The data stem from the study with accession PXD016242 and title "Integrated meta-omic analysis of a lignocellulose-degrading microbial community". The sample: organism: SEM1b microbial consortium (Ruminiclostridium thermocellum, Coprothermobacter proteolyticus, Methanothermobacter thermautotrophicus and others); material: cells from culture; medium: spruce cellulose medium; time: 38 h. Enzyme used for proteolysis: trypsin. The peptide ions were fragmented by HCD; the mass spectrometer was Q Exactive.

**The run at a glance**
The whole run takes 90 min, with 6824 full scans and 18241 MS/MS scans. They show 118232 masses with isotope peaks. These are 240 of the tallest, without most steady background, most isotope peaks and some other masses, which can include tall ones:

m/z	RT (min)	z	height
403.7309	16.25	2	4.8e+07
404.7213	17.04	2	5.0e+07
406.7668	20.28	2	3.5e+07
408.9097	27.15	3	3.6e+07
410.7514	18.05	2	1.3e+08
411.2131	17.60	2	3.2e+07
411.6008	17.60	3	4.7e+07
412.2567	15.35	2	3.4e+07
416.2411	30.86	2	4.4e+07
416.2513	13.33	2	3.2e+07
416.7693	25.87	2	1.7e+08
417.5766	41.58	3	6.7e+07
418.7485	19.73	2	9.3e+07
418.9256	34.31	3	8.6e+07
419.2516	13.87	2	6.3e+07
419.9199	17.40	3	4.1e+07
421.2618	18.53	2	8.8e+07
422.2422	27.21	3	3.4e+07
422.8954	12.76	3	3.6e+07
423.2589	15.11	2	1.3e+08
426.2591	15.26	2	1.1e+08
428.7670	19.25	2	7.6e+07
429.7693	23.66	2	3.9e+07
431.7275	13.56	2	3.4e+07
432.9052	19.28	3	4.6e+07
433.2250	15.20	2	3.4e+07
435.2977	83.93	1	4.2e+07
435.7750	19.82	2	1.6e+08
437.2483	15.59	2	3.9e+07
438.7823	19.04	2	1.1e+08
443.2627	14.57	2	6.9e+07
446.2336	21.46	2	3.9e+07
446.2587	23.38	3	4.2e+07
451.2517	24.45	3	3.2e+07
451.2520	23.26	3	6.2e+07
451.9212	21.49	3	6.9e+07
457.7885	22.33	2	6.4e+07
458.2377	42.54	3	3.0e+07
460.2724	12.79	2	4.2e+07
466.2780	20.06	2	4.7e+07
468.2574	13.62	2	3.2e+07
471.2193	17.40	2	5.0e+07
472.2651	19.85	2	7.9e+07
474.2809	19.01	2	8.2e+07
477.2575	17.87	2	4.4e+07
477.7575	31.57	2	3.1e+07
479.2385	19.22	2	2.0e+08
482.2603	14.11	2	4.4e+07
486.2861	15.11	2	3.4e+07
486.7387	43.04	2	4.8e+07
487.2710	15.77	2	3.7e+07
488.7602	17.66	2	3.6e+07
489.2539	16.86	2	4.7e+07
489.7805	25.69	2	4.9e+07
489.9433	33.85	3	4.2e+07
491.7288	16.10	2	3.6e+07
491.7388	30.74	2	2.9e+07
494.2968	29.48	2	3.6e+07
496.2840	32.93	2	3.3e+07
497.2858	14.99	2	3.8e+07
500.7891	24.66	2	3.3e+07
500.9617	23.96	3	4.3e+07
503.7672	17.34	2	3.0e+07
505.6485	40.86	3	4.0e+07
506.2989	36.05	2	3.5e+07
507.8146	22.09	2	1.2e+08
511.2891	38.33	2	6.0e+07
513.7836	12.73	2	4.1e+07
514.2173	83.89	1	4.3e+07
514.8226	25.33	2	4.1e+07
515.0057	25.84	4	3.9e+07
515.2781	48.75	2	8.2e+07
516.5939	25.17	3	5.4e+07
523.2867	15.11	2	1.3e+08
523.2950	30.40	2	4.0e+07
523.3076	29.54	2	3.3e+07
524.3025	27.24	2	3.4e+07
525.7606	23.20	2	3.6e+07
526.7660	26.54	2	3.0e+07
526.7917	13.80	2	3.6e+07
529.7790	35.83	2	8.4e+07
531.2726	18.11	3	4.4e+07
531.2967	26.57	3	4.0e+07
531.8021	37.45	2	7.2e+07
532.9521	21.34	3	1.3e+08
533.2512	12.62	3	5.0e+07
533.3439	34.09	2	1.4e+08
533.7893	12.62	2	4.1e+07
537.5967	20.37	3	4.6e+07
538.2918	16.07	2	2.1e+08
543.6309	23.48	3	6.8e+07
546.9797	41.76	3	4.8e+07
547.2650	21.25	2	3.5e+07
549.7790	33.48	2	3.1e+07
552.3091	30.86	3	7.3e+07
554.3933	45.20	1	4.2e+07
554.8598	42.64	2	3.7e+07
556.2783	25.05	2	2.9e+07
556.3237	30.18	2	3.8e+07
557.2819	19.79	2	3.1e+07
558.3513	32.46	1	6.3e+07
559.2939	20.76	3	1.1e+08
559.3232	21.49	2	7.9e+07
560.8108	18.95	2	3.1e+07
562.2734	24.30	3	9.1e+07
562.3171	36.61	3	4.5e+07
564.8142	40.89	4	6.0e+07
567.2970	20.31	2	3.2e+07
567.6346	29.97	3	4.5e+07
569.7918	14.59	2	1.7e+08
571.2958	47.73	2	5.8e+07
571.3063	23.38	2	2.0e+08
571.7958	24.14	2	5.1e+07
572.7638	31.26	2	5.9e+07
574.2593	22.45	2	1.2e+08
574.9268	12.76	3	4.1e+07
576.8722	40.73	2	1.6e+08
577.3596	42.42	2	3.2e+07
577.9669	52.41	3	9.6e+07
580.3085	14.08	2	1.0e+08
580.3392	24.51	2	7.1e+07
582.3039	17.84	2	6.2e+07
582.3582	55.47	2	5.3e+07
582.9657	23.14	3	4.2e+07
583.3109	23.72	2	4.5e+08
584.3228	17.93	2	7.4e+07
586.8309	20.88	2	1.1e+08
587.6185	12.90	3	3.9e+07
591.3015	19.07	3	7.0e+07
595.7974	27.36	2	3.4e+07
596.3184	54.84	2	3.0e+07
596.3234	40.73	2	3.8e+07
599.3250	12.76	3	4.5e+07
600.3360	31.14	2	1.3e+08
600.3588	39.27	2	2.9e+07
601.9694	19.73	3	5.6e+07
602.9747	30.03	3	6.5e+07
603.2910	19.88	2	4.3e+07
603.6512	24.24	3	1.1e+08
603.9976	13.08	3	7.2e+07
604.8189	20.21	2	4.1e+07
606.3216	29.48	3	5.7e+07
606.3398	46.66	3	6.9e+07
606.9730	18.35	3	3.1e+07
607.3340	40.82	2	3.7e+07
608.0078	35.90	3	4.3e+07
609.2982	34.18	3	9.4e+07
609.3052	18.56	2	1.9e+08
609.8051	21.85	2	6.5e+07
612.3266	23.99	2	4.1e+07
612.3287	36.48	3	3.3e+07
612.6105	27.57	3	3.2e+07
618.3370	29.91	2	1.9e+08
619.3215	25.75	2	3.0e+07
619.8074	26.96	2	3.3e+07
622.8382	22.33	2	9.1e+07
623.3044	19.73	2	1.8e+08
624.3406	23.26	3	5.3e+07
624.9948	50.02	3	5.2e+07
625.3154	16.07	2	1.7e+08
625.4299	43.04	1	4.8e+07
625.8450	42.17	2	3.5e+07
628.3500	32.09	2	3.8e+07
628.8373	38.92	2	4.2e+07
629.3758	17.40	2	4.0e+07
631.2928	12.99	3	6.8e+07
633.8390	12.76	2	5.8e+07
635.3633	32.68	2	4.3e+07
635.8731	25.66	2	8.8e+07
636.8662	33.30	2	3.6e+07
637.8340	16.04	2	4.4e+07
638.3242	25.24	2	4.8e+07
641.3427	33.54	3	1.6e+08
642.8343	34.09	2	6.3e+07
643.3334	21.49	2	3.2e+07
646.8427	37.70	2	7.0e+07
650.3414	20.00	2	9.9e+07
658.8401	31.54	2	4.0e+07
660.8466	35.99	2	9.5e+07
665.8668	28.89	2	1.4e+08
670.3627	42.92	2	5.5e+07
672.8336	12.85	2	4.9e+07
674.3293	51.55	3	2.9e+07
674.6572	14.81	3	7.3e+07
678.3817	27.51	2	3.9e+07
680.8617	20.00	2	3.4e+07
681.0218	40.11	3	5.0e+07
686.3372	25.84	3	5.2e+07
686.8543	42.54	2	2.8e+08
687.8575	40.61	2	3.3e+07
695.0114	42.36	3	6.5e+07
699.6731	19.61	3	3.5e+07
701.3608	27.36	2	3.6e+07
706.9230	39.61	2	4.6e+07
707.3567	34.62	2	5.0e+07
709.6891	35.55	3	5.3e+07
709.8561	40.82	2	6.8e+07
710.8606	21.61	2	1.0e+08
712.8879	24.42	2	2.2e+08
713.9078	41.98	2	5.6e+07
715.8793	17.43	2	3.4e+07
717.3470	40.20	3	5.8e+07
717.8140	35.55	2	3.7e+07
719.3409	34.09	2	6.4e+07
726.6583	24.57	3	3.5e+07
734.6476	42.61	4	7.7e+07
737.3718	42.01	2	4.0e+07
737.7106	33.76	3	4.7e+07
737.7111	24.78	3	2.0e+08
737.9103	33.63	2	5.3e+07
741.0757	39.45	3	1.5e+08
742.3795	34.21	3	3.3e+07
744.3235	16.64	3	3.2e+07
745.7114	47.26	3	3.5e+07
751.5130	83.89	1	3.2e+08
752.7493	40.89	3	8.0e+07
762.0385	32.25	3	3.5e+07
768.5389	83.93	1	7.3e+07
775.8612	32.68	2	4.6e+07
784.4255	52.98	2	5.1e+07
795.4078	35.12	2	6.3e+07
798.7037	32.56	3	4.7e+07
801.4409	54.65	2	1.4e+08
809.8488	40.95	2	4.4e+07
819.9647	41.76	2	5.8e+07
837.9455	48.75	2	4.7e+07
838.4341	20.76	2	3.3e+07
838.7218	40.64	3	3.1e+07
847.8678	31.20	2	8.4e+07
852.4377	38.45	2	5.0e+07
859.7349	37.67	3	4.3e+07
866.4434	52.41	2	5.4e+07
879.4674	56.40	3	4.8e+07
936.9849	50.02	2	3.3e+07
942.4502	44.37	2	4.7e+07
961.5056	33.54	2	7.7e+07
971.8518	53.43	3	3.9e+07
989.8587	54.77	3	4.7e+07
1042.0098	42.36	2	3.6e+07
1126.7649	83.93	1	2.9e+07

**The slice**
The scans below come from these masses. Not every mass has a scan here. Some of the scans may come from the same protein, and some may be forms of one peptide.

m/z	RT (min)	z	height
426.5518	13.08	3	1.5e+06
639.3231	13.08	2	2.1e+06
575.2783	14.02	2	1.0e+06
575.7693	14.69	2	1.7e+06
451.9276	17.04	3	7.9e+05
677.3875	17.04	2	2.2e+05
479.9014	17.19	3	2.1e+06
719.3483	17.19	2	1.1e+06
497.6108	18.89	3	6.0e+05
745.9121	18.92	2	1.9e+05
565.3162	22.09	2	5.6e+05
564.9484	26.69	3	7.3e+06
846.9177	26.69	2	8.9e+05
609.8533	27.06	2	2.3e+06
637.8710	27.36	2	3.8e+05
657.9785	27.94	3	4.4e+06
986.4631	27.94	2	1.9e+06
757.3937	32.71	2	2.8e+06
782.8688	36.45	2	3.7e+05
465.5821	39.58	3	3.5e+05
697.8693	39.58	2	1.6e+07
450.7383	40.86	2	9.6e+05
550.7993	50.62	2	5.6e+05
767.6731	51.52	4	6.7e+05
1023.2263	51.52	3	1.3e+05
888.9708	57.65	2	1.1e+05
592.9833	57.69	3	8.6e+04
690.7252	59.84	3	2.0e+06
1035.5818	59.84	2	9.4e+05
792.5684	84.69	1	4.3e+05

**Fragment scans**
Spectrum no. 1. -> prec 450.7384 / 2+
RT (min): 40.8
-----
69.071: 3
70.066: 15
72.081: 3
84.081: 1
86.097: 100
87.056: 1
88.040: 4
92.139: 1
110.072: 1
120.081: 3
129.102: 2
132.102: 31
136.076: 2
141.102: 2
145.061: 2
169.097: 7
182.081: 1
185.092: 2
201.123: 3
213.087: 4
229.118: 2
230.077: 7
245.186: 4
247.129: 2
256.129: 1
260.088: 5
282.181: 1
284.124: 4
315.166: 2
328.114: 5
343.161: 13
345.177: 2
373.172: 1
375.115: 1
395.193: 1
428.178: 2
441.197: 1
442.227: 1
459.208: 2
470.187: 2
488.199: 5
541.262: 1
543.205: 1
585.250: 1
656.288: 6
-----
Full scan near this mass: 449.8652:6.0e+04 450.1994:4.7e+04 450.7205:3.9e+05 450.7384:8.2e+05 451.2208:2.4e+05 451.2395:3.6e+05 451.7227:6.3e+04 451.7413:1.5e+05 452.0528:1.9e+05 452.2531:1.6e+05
Fragment ions:
70.066: imm. P
86.097: imm. L/I
88.040: imm. D
132.102: y1
141.102: int(PA-CO)
145.061: b2
169.097: int(PA)
185.092: int(DP-CO)
201.123: int(DI-CO)
213.087: int(DP)
229.118: int(DI)
245.186: y2
260.088: b3
282.181: int(PAI)
284.124: int(DPA)
345.177: a4
373.172: b4
441.197: int(DIDP)
442.227: parent-NH3^2+
470.187: b5-H2O
488.199: b5
585.250: b6
656.288: b7
Leading candidate: SGDIDPAIL, very strong, 99%

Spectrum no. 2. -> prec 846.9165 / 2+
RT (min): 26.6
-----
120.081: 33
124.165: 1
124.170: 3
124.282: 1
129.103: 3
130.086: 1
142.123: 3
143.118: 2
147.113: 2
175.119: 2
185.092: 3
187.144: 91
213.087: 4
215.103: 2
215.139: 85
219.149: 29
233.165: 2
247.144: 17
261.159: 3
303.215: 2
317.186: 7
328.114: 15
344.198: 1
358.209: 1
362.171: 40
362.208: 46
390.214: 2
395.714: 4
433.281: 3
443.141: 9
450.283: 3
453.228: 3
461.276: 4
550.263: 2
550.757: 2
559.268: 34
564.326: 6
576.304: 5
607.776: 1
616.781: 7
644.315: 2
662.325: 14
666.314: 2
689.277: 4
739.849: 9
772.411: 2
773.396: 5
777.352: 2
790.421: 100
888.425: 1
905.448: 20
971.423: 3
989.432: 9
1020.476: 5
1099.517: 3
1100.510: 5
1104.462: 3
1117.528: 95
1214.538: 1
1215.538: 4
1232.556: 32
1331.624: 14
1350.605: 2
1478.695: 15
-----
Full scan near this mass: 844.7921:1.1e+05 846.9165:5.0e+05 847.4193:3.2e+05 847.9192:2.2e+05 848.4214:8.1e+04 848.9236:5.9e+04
Fragment ions:
120.081: imm. F
129.103: y1-H2O
130.086: y1-NH3
147.113: y1
185.092: int(N(deam)P-CO)
187.144: a2
213.087: int(N(deam)P)
215.103: int(VN(deam))
215.139: b2
219.149: int(FV-CO)
233.165: int(IF-CO)
247.144: int(FV)
261.159: int(IF)
303.215: y2
328.114: int(N(deam)PD)
344.198: b3-H2O
362.171: int(FVN(deam))
362.208: b3
433.281: a4
443.141: int(N(deam)PDD)
450.283: y3
453.228: y7^2+
461.276: b4
550.263: y9-H2O^2+
550.757: y9-NH3^2+
559.268: y9^2+
564.326: y4
576.304: b5
607.776: y10-H2O^2+
616.781: y10^2+
644.315: int(PENFR)
666.314: y11^2+
739.849: y12^2+
772.411: y6-H2O
773.396: y6-NH3
790.421: y6
888.425: y7-NH3
905.448: y7
1020.476: y8
1099.517: y9-H2O
1100.510: y9-NH3
1117.528: y9
1214.538: y10-H2O
1215.538: y10-NH3
1232.556: y10
1331.624: y11
1478.695: y12
Leading candidate: TIFVN(deam)PDDPENFRK, very strong, 99%

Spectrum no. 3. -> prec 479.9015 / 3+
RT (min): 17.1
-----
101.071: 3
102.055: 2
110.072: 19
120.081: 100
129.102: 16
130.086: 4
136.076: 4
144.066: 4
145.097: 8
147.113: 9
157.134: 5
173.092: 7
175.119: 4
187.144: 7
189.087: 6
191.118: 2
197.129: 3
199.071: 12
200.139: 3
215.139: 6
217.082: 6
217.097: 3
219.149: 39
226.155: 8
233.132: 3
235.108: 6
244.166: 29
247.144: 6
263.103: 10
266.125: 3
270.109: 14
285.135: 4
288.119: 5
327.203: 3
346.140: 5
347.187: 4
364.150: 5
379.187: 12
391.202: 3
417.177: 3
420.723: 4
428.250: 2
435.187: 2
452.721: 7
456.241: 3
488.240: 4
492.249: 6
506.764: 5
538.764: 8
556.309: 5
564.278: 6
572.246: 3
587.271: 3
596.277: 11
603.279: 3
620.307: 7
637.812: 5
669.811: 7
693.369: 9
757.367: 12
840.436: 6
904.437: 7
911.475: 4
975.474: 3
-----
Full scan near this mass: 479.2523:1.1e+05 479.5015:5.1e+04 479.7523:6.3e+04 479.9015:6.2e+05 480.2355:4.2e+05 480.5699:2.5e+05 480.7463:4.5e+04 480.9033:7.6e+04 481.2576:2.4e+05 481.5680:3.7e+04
Fragment ions:
101.071: imm. Q
110.072: imm. H
120.081: imm. F
129.102: y1-H2O
130.086: y1-NH3
145.097: int(TA-CO)
147.113: y1
173.092: int(TA)
189.087: int(DT-CO)
199.071: int(DT-H2O)
217.082: int(DT)
219.149: a2
226.155: y2-H2O
235.108: int(FD-CO)
244.166: y2
247.144: b2
263.103: int(FD)
266.125: int(HQ)
270.109: int(DTA-H2O)
285.135: int(FH)
288.119: int(DTA)
327.203: y3-CH4SO
346.140: int(FDT-H2O)
347.187: y6-CH4SO^2+
364.150: int(FDT)
379.187: y6^2+
391.202: y3
420.723: y7-CH4SO^2+
428.250: y4-CH4SO
435.187: int(FDTA)
452.721: y7^2+
456.241: y8-CH4SO^2+
488.240: y8^2+
492.249: y4
506.764: y9-CH4SO^2+
538.764: y9^2+
556.309: y5-CH4SO
564.278: y10-CH4SO^2+
587.271: y10-H2O^2+
596.277: y10^2+
603.279: y5-NH3
620.307: y5
637.812: y11-CH4SO^2+
669.811: y11^2+
693.369: y6-CH4SO
757.367: y6
840.436: y7-CH4SO
904.437: y7
911.475: y8-CH4SO
975.474: y8
Leading candidate: VFDTAFHQTM(ox)PK, very strong, 99%

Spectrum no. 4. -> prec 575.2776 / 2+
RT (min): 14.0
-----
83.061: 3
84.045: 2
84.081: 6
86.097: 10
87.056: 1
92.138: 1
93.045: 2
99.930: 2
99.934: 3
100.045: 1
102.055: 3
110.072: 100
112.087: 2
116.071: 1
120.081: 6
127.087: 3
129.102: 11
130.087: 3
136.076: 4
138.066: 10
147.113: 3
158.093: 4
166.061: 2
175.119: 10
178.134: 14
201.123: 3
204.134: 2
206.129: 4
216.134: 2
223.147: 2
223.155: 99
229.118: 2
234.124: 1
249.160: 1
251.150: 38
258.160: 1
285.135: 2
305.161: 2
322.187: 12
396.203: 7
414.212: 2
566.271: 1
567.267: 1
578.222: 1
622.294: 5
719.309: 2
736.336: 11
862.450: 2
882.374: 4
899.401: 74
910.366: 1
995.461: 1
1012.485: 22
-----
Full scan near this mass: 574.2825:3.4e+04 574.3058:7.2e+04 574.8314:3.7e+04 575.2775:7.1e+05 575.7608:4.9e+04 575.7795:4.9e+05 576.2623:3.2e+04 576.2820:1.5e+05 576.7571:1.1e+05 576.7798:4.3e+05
Fragment ions:
84.045: imm. E-H2O
86.097: imm. L/I
87.056: imm. N
102.055: imm. E
110.072: imm. H
112.087: imm. R-NH3
120.081: imm. F
136.076: imm. Y
158.093: y1-NH3
175.119: y1
223.155: a2
251.150: b2
305.161: y2-NH3
322.187: y2
396.203: b3-H2O
414.212: b3
566.271: parent-H2O^2+
567.267: b5-H2O
622.294: y5
719.309: y6-NH3
736.336: y6
882.374: y7-NH3
899.401: y7
995.461: y8-NH3
1012.485: y8
Leading candidate: HIYNGNEFR, very strong, 99%

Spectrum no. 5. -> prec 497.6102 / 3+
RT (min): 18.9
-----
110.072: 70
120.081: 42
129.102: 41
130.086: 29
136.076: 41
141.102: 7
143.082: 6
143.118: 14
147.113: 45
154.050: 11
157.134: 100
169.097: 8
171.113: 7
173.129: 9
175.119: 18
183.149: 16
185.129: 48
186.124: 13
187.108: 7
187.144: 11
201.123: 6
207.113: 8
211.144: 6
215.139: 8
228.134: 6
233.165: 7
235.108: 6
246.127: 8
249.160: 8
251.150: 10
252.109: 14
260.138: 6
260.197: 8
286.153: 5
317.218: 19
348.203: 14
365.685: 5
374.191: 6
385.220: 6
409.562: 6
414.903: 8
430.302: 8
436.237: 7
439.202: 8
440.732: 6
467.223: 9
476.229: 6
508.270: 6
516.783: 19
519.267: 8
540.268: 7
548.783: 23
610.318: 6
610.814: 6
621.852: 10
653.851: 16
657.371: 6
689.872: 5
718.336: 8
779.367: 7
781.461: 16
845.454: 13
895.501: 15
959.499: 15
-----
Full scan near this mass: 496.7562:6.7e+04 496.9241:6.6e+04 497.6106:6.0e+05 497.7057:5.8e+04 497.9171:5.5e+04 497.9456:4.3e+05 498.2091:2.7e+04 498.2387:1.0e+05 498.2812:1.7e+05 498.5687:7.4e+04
Fragment ions:
110.072: imm. H
129.102: y1-H2O
130.086: y1-NH3
141.102: int(AP-CO)
143.118: int(IG-CO)
147.113: y1
157.134: a2
169.097: int(AP)
171.113: int(IG)
183.149: int(PL-CO)
185.129: b2
211.144: int(PL)
251.150: int(LH)
252.109: int(HN)
260.197: y2
317.218: y3
348.203: int(PLH)
430.302: y4
436.237: y12^3+
516.783: y10-CH4SO^2+
519.267: int(PLHNG)
540.268: y10-NH3^2+
548.783: y10^2+
621.852: y12-CH4SO^2+
653.851: y12^2+
781.461: y8-CH4SO
845.454: y8
895.501: y9-CH4SO
959.499: y9
Leading candidate: LAPLHNGPNM(ox)IGIK, very strong, 98%

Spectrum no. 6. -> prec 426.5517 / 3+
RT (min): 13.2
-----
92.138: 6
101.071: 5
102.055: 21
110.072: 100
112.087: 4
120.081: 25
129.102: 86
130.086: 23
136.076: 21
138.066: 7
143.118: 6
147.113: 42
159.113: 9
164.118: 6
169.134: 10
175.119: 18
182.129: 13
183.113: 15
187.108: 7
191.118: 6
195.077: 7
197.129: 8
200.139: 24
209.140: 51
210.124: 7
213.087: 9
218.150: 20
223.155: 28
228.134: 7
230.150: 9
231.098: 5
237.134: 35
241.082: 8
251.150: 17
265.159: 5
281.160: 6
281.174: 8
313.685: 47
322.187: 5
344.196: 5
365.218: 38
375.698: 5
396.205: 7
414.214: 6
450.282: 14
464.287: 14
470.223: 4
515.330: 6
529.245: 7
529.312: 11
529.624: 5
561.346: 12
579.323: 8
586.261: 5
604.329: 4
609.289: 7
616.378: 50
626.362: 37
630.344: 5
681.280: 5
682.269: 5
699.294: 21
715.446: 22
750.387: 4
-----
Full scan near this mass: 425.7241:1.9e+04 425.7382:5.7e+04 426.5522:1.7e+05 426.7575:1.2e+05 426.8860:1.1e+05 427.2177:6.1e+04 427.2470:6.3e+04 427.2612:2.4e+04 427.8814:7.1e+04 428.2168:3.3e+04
Relative to scan 4, the neutral mass is about 128.09 Da heavier. The peaks in common include scan 4's b2 and b3. Moved by the same mass: scan 4's y2 to 450.282 (y3 here), y5 to 750.387 (y6 here).
Fragment ions:
102.055: imm. E
110.072: imm. H
112.087: imm. R-NH3
120.081: imm. F
129.102: y1-H2O
130.086: y1-NH3
136.076: imm. Y
147.113: y1
223.155: a2
251.150: b2
281.160: y4-H2O^2+
375.698: y6^2+
396.205: b3-H2O
414.214: b3
450.282: y3
579.323: y4
750.387: y6
Leading candidate: HIYNGNEFRK, very strong, 99%

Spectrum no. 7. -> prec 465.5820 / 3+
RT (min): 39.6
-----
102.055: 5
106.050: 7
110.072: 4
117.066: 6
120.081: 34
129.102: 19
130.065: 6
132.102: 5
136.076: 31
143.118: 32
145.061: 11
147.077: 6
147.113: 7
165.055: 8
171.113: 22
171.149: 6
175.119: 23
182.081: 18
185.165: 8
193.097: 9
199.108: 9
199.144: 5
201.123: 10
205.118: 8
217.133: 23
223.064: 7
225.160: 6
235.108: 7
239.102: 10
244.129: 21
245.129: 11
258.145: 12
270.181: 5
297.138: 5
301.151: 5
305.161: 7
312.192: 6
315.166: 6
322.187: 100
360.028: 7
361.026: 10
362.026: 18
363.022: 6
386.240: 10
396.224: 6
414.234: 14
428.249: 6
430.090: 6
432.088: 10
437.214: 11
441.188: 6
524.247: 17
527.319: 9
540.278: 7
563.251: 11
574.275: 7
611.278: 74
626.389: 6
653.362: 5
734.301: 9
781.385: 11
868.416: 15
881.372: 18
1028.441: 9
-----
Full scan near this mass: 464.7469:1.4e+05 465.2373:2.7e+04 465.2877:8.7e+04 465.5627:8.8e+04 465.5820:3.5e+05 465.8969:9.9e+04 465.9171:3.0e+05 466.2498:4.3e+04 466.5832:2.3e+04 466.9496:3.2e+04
Fragment ions:
117.066: a2
120.081: imm. F
143.118: int(LG-CO)
145.061: b2
171.113: int(LG)
175.119: y1
201.123: int(IS)
244.129: b3
258.145: int(GIS)
270.181: int(GVL)
297.138: y5-H2O^2+
305.161: y2-NH3
315.166: int(GISG)
322.187: y2
386.240: a5
396.224: b5-H2O
414.234: b5
437.214: y3
524.247: y4
527.319: b6
611.278: y5
653.362: b8-H2O
781.385: y7
868.416: y8
Leading candidate: SGVLGISGISSDFR, moderate, 75% or SGVLGLSGISSDFR, very weak, 20%

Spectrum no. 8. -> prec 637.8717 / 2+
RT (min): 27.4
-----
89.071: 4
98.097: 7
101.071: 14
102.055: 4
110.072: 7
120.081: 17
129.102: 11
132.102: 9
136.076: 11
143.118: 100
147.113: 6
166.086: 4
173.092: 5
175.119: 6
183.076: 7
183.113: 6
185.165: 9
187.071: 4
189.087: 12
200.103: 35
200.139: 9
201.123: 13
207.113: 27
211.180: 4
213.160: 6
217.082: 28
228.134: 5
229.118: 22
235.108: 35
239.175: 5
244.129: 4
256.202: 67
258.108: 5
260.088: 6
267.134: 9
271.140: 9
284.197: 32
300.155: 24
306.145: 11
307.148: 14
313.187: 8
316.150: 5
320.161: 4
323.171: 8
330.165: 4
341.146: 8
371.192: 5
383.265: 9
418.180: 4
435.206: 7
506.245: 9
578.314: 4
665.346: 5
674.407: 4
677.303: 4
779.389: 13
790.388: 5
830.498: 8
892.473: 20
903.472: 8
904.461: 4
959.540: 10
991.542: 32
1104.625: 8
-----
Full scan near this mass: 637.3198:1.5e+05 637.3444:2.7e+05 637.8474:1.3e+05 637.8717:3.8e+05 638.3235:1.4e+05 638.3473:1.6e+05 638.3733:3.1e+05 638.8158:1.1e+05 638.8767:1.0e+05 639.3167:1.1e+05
Fragment ions:
129.102: y1-H2O
143.118: a1
147.113: y1
256.202: a2
284.197: b2
383.265: b3
578.314: y6
665.346: y7
779.389: y8
892.473: y9
991.542: y10
1104.625: y11
Leading candidate: (cam)-ILVINSGSSSLK, strong, 85%

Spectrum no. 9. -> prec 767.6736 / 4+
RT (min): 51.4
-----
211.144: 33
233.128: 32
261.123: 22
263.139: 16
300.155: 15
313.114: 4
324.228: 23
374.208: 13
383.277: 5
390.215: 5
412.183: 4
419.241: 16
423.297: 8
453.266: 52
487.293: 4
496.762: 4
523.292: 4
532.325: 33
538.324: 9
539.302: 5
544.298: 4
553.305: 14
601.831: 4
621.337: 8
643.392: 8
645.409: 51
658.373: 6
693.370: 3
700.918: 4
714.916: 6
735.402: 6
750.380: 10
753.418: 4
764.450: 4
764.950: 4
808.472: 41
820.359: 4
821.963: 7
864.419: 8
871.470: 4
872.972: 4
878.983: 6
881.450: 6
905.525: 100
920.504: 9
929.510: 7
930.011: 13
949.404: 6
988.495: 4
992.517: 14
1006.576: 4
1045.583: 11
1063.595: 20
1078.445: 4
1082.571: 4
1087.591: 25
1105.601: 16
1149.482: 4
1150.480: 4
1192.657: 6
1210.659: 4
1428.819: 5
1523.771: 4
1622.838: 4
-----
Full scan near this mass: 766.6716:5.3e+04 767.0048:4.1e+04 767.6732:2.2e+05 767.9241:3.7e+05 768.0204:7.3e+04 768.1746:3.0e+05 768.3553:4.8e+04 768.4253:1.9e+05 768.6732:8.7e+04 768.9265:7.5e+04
Fragment ions:
211.144: int(IP)
233.128: int(PY-CO)
261.123: int(PY)
263.139: y2
300.155: b3
324.228: int(IPL)
374.208: int(PYL)
383.277: int(LIR)
419.241: y3
423.297: int(PLIV)
453.266: y7^2+
487.293: int(PYLI)
496.762: b9^2+
523.292: y9-H2O^2+
532.325: y4
538.324: int(PLIVD)
544.298: b10-H2O^2+
553.305: b10^2+
601.831: b11^2+
621.337: b6
643.392: int(PYLIR)
645.409: y5
658.373: b12^2+
714.916: b13^2+
750.380: b7
764.450: b14^2+
764.950: b14^2+ M+1
808.472: y6
821.963: b15^2+
864.419: b8
878.983: b16^2+
905.525: y7
920.504: b17-H2O^2+
929.510: b17^2+
930.011: b17^2+ M+1
992.517: b9
1006.576: y8
1045.583: y9-H2O
1063.595: y9
1087.591: b10-H2O
1105.601: b10
1192.657: y10-H2O
1210.659: y10
1428.819: b13
Leading candidate: VAEIAHENKIPLIVDNTFGTPYLIRPF, very strong, 99%

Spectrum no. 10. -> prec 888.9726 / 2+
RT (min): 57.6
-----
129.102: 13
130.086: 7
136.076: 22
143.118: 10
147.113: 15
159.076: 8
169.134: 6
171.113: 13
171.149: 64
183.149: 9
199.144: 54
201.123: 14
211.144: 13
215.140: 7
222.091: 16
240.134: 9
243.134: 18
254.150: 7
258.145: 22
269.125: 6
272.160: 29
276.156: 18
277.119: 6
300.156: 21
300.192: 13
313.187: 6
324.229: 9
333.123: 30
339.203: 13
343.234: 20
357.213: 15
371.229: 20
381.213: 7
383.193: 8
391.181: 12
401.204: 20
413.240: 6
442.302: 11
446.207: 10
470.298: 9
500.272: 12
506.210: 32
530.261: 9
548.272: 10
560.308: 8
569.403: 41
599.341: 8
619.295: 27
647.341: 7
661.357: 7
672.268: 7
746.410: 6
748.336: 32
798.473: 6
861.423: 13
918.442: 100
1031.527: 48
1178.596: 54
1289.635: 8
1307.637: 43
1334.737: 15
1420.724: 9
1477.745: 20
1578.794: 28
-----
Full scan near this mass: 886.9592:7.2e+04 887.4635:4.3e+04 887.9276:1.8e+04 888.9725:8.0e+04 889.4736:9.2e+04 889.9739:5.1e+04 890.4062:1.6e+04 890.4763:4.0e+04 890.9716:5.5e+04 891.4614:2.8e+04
Fragment ions:
129.102: y1-H2O
130.086: y1-NH3
143.118: int(GL-CO)
147.113: y1
171.113: int(GL)
215.140: int(LE-CO)
243.134: int(LE)
258.145: y2-H2O
276.156: y2
277.119: int(EF)
300.156: int(GLE)
300.192: b3
339.203: b4-H2O
357.213: b4
391.181: y3
413.240: int(LGIE)
442.302: a5
470.298: b5
506.210: y4
599.341: b6
619.295: y5
746.410: b7
748.336: y6
861.423: y7
918.442: y8
1031.527: y9
1178.596: y10
1289.635: y11-H2O
1307.637: y11
1420.724: y12
1477.745: y13
Leading candidate: IVSGLEFLGIEIDDEK, very strong, 99%

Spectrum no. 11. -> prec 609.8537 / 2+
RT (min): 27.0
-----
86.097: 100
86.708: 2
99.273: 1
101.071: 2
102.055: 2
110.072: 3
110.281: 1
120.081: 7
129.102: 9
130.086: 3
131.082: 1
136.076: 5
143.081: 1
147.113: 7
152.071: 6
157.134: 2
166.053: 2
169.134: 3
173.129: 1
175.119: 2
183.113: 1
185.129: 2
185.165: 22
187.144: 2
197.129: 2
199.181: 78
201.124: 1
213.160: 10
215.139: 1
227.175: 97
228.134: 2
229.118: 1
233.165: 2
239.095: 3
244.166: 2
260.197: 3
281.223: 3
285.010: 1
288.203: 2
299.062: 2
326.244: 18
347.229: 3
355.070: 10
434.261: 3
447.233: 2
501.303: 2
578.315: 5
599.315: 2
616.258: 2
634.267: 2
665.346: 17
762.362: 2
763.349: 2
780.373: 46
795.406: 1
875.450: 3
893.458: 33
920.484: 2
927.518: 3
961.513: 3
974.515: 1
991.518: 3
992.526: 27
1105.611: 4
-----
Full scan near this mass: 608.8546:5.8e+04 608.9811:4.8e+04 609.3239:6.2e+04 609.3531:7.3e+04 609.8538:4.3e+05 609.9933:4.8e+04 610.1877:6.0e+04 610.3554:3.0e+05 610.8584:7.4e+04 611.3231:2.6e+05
Relative to scan 8, the neutral mass is about 56.04 Da lighter. Shared peaks include scan 8's y1, y6 and y7.
Fragment ions:
86.097: imm. L/I
129.102: y1-H2O
130.086: y1-NH3
147.113: y1
173.129: int(SL-CO)
183.113: int(SL-H2O)
185.165: int(LV-CO)
199.181: a2
201.124: int(SL)
213.160: int(LV)
227.175: b2
229.118: int(IN(deam))
260.197: y2
326.244: b3
347.229: y3
434.261: y4
447.233: y9^2+
578.315: y6
665.346: y7
762.362: y8-H2O
763.349: y8-NH3
780.373: y8
875.450: y9-H2O
893.458: y9
974.515: y10-H2O
992.526: y10
1105.611: y11
Leading candidate: ILVIN(deam)SGSSSLK, very strong, 99%

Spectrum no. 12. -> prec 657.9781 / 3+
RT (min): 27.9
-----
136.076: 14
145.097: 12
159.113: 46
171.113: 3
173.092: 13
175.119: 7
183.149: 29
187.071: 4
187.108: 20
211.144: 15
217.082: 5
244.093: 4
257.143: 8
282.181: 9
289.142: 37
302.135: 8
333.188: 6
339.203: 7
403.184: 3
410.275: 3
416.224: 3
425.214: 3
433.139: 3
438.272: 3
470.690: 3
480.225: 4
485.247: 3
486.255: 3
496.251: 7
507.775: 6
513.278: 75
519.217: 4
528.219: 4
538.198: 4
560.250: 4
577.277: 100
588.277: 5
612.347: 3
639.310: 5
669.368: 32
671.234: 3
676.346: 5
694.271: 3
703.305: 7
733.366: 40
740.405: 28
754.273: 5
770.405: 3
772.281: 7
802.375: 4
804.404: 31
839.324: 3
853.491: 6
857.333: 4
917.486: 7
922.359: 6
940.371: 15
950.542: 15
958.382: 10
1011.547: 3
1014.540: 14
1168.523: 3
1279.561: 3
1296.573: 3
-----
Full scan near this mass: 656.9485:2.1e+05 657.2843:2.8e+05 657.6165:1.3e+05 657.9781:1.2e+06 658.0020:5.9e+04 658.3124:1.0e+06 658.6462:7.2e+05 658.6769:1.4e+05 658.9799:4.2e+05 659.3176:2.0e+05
Fragment ions:
136.076: imm. Y
159.113: a2
175.119: y1
183.149: int(PL-CO)
187.108: b2
211.144: int(PL)
217.082: int(DT)
257.143: y5-CH4SO^2+
282.181: int(PLA)
289.142: y5^2+
302.135: b3
333.188: y3
339.203: int(PLAG)
403.184: b4
416.224: y4-CH4SO
438.272: int(PLAGV)
480.225: y4
507.775: y10^2+
513.278: y5-CH4SO
560.250: y5-NH3
577.277: y5
612.347: y6-CH4SO
669.368: y7-CH4SO
676.346: y6
694.271: b7
733.366: y7
740.405: y8-CH4SO
804.404: y8
839.324: b8-H2O
853.491: y9-CH4SO
857.333: b8
917.486: y9
940.371: b9-H2O
950.542: y10-CH4SO
958.382: b9
1014.540: y10
1168.523: b11
1296.573: b13
Leading candidate: SVDTSM(ox)GYTPLAGVPM(ox)GTR, very strong, 99%

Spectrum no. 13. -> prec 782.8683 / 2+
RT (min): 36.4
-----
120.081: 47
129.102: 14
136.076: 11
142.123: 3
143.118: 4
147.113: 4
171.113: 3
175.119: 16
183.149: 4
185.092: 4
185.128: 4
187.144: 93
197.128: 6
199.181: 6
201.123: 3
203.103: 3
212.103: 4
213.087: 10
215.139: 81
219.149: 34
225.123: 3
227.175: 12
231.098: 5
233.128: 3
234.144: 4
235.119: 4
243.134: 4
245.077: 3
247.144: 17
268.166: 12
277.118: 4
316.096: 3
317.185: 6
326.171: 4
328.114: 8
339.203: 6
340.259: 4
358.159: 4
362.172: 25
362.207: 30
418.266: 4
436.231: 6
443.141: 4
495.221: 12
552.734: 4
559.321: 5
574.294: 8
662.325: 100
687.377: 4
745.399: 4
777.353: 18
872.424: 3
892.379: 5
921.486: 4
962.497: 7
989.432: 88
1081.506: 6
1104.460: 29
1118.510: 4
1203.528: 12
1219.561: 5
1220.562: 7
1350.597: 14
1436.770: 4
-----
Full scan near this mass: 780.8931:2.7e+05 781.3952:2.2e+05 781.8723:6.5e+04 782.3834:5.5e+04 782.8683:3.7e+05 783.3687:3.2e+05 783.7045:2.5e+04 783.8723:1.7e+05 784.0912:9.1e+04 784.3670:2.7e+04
Relative to scan 2, the neutral mass is about 128.10 Da lighter. Recurring here: that scan's b2 and b3. Moved by the same mass: scan 2's y2 to 175.119 (y1 here), y4 to 436.231 (y3 here), y6 to 662.325 (y5 here), y7 to 777.353 (y6 here), y8 to 892.379 (y7 here).
Fragment ions:
120.081: imm. F
175.119: y1
185.092: int(N(deam)P-CO)
187.144: a2
197.128: b2-H2O
213.087: int(N(deam)P)
215.139: b2
219.149: int(FV-CO)
247.144: int(FV)
328.114: int(N(deam)PD)
362.172: int(FVN(deam))
362.207: b3
436.231: y3
443.141: int(N(deam)PDD)
495.221: y8^2+
552.734: y9^2+
662.325: y5
777.353: y6
892.379: y7
989.432: y8
1104.460: y9
1203.528: y10
1350.597: y11
Leading candidate: TIFVN(deam)PDDPENFR, very strong, 99%

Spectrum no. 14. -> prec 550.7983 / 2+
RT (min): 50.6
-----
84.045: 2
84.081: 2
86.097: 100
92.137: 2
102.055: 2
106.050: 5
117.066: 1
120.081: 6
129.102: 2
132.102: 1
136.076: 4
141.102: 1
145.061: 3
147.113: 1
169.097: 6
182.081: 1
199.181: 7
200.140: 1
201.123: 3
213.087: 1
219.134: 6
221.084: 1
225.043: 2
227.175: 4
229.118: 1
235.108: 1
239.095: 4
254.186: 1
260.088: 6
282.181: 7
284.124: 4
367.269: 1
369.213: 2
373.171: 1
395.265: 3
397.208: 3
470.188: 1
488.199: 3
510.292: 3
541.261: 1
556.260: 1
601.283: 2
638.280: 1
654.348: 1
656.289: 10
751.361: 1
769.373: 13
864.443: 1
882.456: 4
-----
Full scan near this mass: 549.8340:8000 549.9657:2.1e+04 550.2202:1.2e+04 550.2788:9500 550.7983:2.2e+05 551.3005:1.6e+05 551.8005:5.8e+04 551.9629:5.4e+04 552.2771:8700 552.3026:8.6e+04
Against scan 1, the neutral mass is about 200.12 Da heavier. The peaks in common include that scan's b2, b3, b4, b5 and b7.
Fragment ions:
86.097: imm. L/I
106.050: y1
117.066: a2
141.102: int(PA-CO)
145.061: b2
169.097: int(PA)
199.181: int(IL-CO)
201.123: y2-H2O
213.087: int(DP)
219.134: y2
227.175: int(IL)
229.118: int(DI)
260.088: b3
282.181: int(PAI)
284.124: int(DPA)
373.171: b4
395.265: int(PAIL)
397.208: int(IDPA)
470.188: b5-H2O
488.199: b5
638.280: b7-H2O
656.289: b7
751.361: b8-H2O
769.373: b8
864.443: b9-H2O
882.456: b9
Leading candidate: SGDIDPAILIS, very strong, 99%

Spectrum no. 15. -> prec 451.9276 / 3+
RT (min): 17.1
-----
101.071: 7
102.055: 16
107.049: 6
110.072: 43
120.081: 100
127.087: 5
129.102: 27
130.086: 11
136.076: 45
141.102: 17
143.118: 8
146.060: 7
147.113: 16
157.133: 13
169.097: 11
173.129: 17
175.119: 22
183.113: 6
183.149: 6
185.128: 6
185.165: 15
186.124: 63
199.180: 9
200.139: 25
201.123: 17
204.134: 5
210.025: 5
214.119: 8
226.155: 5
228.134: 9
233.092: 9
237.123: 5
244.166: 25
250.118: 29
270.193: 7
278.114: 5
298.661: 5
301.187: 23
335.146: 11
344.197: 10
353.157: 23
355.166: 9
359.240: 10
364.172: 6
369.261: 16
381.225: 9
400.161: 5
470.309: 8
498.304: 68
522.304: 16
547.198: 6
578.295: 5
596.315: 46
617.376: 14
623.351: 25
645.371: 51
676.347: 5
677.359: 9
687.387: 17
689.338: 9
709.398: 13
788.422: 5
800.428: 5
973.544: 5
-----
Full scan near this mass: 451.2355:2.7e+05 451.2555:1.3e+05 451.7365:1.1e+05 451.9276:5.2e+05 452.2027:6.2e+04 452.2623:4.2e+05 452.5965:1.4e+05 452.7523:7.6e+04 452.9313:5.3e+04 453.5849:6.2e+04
Fragment ions:
101.071: imm. Q
102.055: imm. E
110.072: imm. H
120.081: imm. F
127.087: b2-NH3^2+
129.102: y1-H2O
130.086: y1-NH3
147.113: y1
226.155: y2-H2O
244.166: y2
270.193: b2
298.661: y5^2+
335.146: int(SQH-H2O)
353.157: int(SQH)
369.261: b3
381.225: y3
470.309: a4
498.304: b4
596.315: y5
617.376: a5
645.371: b5
709.398: y6
973.544: b8
Leading candidate: R(me)VVEFLSQHPK, strong, 85%

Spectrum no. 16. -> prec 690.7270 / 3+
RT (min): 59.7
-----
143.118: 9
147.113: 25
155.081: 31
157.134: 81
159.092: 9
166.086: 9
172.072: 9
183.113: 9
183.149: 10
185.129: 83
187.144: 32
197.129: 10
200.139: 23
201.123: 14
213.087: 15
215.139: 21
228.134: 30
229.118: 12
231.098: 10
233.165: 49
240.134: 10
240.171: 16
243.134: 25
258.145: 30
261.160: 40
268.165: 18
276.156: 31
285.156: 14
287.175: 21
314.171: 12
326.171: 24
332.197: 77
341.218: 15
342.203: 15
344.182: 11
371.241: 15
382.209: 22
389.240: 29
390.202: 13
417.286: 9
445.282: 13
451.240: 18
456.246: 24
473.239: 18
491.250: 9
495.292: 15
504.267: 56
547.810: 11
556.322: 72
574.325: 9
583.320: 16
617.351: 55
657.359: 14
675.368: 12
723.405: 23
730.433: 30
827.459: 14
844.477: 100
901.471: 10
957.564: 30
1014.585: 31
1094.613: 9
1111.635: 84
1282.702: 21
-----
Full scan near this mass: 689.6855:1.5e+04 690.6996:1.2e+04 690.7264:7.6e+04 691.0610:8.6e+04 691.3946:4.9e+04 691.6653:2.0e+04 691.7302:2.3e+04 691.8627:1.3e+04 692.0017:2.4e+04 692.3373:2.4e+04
Fragment ions:
147.113: y1
155.081: int(PG)
157.134: a2
172.072: int(GN)
185.129: b2
187.144: int(TI-CO)
197.129: int(TI-H2O)
200.139: int(IN-CO)
201.123: int(ID-CO)
213.087: int(ET-H2O)
215.139: int(TI)
228.134: int(IN)
229.118: int(ID)
231.098: int(ET)
233.165: int(IF-CO)
243.134: int(IE)
258.145: y2-H2O
261.160: int(IF)
268.165: int(PGI)
276.156: y2
285.156: int(IGN)
326.171: int(IET-H2O)
332.197: b3
341.218: int(INL)
342.203: int(LID)
344.182: int(IET)
382.209: int(IGNP)
389.240: y3
390.202: int(FIE)
417.286: a4
445.282: b4
456.246: int(NLID)
491.250: int(FIET)
495.292: int(PGINL)
504.267: y4
547.810: y10-NH3^2+
556.322: y10^2+
574.325: b5
617.351: y5
657.359: b6-H2O
675.368: b6
730.433: y6
827.459: b8-H2O
844.477: y7
957.564: y8
1014.585: y9
1094.613: y10-NH3
1111.635: y10
1282.702: y12
Leading candidate: AIFIETIGNPGINLIDIEK, strong, 90%

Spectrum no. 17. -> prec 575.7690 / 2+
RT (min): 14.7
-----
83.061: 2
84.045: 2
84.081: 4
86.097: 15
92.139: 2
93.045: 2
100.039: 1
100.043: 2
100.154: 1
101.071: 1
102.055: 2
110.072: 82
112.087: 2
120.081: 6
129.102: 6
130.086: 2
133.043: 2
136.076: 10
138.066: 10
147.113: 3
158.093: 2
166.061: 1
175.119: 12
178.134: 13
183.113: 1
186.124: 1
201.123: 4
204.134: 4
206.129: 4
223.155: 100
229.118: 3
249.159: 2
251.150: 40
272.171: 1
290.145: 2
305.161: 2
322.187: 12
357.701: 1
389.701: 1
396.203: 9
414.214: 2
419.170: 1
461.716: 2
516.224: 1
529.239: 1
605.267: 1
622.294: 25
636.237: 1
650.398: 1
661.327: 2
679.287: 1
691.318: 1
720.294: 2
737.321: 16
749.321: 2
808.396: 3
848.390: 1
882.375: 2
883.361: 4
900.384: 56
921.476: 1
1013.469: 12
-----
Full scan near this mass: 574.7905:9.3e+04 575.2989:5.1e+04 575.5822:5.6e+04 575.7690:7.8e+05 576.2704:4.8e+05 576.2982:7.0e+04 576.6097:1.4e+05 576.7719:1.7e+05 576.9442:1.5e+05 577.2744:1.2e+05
Relative to scan 4, this peptide measures about 0.98 Da heavier. The peaks in common include scan 4's b2, b3, y1, y2 and y5. Moved by the same mass: scan 4's y6 to 737.321, y7 to 900.384, y8 to 1013.469.
Fragment ions:
84.045: imm. E-H2O
86.097: imm. L/I
102.055: imm. E
110.072: imm. H
112.087: imm. R-NH3
120.081: imm. F
136.076: imm. Y
158.093: y1-NH3
175.119: y1
223.155: a2
251.150: b2
305.161: y2-NH3
322.187: y2
396.203: b3-H2O
414.214: b3
529.239: b4
605.267: y5-NH3
622.294: y5
720.294: y6-NH3
737.321: y6
882.375: y7-H2O
883.361: y7-NH3
900.384: y7
1013.469: y8
Leading candidate: HIYN(deam)GNEFR, very strong, 99%

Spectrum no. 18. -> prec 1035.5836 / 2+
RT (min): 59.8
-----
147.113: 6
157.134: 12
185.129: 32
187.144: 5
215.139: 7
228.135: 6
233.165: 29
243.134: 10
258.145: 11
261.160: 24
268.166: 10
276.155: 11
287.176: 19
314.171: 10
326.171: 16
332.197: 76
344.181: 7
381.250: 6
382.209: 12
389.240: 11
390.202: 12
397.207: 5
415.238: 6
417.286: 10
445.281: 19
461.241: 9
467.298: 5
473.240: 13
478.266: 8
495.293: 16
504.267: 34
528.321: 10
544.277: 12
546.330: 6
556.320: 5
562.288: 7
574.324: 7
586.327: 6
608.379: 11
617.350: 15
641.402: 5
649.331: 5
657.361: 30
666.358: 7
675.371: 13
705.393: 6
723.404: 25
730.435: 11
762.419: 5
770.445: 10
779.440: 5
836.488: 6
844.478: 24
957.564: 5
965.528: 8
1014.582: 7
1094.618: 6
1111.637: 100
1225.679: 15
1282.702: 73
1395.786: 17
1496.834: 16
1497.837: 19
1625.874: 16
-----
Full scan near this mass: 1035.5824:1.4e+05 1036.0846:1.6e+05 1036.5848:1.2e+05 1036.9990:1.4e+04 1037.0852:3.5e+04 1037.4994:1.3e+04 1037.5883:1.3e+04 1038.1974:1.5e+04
Same neutral mass as scan 16, at another charge and at about the same time. Recurring here: that scan's y5, y6, y7, y8, y9, y10, y10^2+ and y12.
Fragment ions:
147.113: y1
157.134: a2
185.129: b2
187.144: int(TI-CO)
215.139: int(TI)
228.135: int(IN)
233.165: int(IF-CO)
243.134: int(IE)
258.145: y2-H2O
261.160: int(IF)
268.166: int(PGI)
276.155: y2
326.171: int(IET-H2O)
332.197: b3
344.181: int(IET)
382.209: int(IGNP)
389.240: y3
390.202: int(FIE)
417.286: a4
445.281: b4
495.293: int(PGINL)
504.267: y4
546.330: a5
556.320: y10^2+
574.324: b5
608.379: int(PGINLI)
617.350: y5
657.361: b6-H2O
675.371: b6
730.435: y6
770.445: b7-H2O
844.478: y7
957.564: y8
1014.582: y9
1094.618: y10-NH3
1111.637: y10
1225.679: y11
1282.702: y12
1395.786: y13
1496.834: y14
1497.837: y14 M+1
1625.874: y15
Leading candidate: AIFIETIGNPGINLIDIEK, very strong, 99%

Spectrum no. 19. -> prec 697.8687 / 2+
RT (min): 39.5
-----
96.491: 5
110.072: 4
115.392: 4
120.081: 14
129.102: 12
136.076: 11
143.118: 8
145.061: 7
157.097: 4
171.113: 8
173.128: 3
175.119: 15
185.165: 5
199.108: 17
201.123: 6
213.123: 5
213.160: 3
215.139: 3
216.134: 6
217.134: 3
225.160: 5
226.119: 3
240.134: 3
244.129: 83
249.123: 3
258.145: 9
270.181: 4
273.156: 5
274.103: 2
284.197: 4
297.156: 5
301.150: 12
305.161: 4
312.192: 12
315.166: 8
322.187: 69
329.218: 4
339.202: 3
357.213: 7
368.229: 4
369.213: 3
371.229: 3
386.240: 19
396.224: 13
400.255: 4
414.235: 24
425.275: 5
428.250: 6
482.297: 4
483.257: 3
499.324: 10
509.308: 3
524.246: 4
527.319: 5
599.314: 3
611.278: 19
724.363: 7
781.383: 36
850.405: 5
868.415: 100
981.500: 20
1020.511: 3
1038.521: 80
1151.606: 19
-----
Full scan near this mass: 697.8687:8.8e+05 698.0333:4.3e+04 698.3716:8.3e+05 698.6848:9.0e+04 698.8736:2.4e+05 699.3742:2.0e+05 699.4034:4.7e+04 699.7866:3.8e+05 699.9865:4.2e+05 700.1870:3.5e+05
Fragment ions:
120.081: imm. F
129.102: int(GV-CO)
143.118: int(LG-CO)
145.061: b2
157.097: int(GV)
171.113: int(LG)
173.128: int(IS-CO)
175.119: y1
185.165: int(VL-CO)
201.123: int(IS)
213.160: int(VL)
216.134: a3
226.119: b3-H2O
240.134: int(GIS-H2O)
244.129: b3
258.145: int(GIS)
270.181: int(GVL)
284.197: int(LGI)
305.161: y2-NH3
315.166: int(GISG)
322.187: y2
329.218: a4
339.202: b4-H2O
357.213: b4
371.229: int(LGIS)
386.240: a5
396.224: b5-H2O
414.235: b5
499.324: a6
509.308: b6-H2O
524.246: y4
527.319: b6
611.278: y5
724.363: y6
781.383: y7
850.405: y8-H2O
868.415: y8
981.500: y9
1020.511: y10-H2O
1038.521: y10
1151.606: y11
Leading candidate: SGVLGISGISSDFR, moderate, 75% or SGVLGLSGISSDFR, very weak, 20%

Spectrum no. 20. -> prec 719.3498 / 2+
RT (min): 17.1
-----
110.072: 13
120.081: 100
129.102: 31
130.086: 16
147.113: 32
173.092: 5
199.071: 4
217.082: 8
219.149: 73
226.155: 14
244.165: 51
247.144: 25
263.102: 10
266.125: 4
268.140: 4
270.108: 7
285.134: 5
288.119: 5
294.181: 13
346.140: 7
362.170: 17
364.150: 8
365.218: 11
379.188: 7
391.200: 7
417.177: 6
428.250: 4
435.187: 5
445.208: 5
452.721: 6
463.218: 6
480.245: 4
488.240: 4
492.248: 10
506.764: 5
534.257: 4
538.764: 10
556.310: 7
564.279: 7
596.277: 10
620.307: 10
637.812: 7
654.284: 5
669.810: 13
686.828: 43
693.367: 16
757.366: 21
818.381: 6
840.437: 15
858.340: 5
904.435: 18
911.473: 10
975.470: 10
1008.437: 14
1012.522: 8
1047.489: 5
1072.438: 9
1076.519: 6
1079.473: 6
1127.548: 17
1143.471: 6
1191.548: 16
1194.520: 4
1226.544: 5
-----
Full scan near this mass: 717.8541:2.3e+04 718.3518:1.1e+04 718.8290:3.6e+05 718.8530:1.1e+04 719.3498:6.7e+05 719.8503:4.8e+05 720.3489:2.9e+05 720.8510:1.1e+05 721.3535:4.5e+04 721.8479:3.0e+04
Same neutral mass as scan 3, at another charge and at about the same time. Shared peaks include that scan's y6^2+, y7, y7^2+, y8, y8^2+, y9^2+, y10^2+ and y11^2+.
Fragment ions:
110.072: imm. H
120.081: imm. F
129.102: y1-H2O
130.086: y1-NH3
147.113: y1
173.092: int(TA)
199.071: int(DT-H2O)
217.082: int(DT)
219.149: a2
226.155: y2-H2O
244.165: y2
247.144: b2
263.102: int(FD)
266.125: int(HQ)
270.108: int(DTA-H2O)
285.134: int(FH)
288.119: int(DTA)
346.140: int(FDT-H2O)
362.170: b3
364.150: int(FDT)
379.188: y6^2+
391.200: y3
428.250: y4-CH4SO
435.187: int(FDTA)
445.208: b4-H2O
452.721: y7^2+
463.218: b4
488.240: y8^2+
492.248: y4
506.764: y9-CH4SO^2+
534.257: b5
538.764: y9^2+
556.310: y5-CH4SO
564.279: y10-CH4SO^2+
596.277: y10^2+
620.307: y5
637.812: y11-CH4SO^2+
669.810: y11^2+
693.367: y6-CH4SO
757.366: y6
818.381: b7
840.437: y7-CH4SO
904.435: y7
911.473: y8-CH4SO
975.470: y8
1012.522: y9-CH4SO
1047.489: b9
1076.519: y9
1127.548: y10-CH4SO
1191.548: y10
1194.520: b10
Leading candidate: VFDTAFHQTM(ox)PK, very strong, 99%

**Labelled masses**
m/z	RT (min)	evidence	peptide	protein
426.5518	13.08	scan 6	HIYNGNEFRK	ackA
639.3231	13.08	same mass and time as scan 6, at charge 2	HIYNGNEFRK	ackA
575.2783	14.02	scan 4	HIYNGNEFR	ackA
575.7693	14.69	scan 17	HIYN(deam)GNEFR	ackA
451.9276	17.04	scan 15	R(me)VVEFLSQHPK	mdeA
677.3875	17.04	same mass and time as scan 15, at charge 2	R(me)VVEFLSQHPK	mdeA
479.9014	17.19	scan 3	VFDTAFHQTM(ox)PK	ackA
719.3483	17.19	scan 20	VFDTAFHQTM(ox)PK	ackA
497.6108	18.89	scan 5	LAPLHNGPNM(ox)IGIK	ackA
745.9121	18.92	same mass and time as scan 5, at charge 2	LAPLHNGPNM(ox)IGIK	ackA
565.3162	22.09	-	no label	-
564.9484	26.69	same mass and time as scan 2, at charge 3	TIFVN(deam)PDDPENFRK	mdeA
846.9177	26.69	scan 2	TIFVN(deam)PDDPENFRK	mdeA
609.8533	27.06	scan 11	ILVIN(deam)SGSSSLK	ackA
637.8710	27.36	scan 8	(cam)-ILVINSGSSSLK	ackA
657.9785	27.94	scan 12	SVDTSM(ox)GYTPLAGVPM(ox)GTR	ackA
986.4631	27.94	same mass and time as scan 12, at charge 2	SVDTSM(ox)GYTPLAGVPM(ox)GTR	ackA
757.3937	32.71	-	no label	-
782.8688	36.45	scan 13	TIFVN(deam)PDDPENFR	mdeA
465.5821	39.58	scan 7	SGVLGISGISSDFR (I or L uncertain)	ackA
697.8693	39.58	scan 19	SGVLGISGISSDFR (I or L uncertain)	ackA
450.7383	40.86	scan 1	SGDIDPAIL	ackA
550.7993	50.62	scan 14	SGDIDPAILIS	ackA
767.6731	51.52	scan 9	VAEIAHENKIPLIVDNTFGTPYLIRPF	mdeA
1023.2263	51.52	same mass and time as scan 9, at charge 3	VAEIAHENKIPLIVDNTFGTPYLIRPF	mdeA
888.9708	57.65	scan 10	IVSGLEFLGIEIDDEK	ackA
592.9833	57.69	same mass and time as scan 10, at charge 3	IVSGLEFLGIEIDDEK	ackA
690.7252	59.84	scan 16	AIFIETIGNPGINLIDIEK	mdeA
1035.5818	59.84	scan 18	AIFIETIGNPGINLIDIEK	mdeA
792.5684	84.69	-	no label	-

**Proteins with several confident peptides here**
- Scans 1, 3, 4, 5, 6, 7, 8, 10, 11, 12, 14, 17, 19 and 20: 10 peptides of Acetate kinase (ackA, L7VPA4, Thermoclostridium stercorarium). These scans cover residues 3-14, 43-52, 118-131, 145-156, 222-251, 271-284 and 342-357 of its 398 residues.
- Scans 2, 9, 13, 15, 16 and 18: 5 peptides of Methionine gamma-lyase MdeA (mdeA, L7VPS5, Thermoclostridium stercorarium). These scans cover residues 146-159, 167-212 and 320-330 of its 445 residues.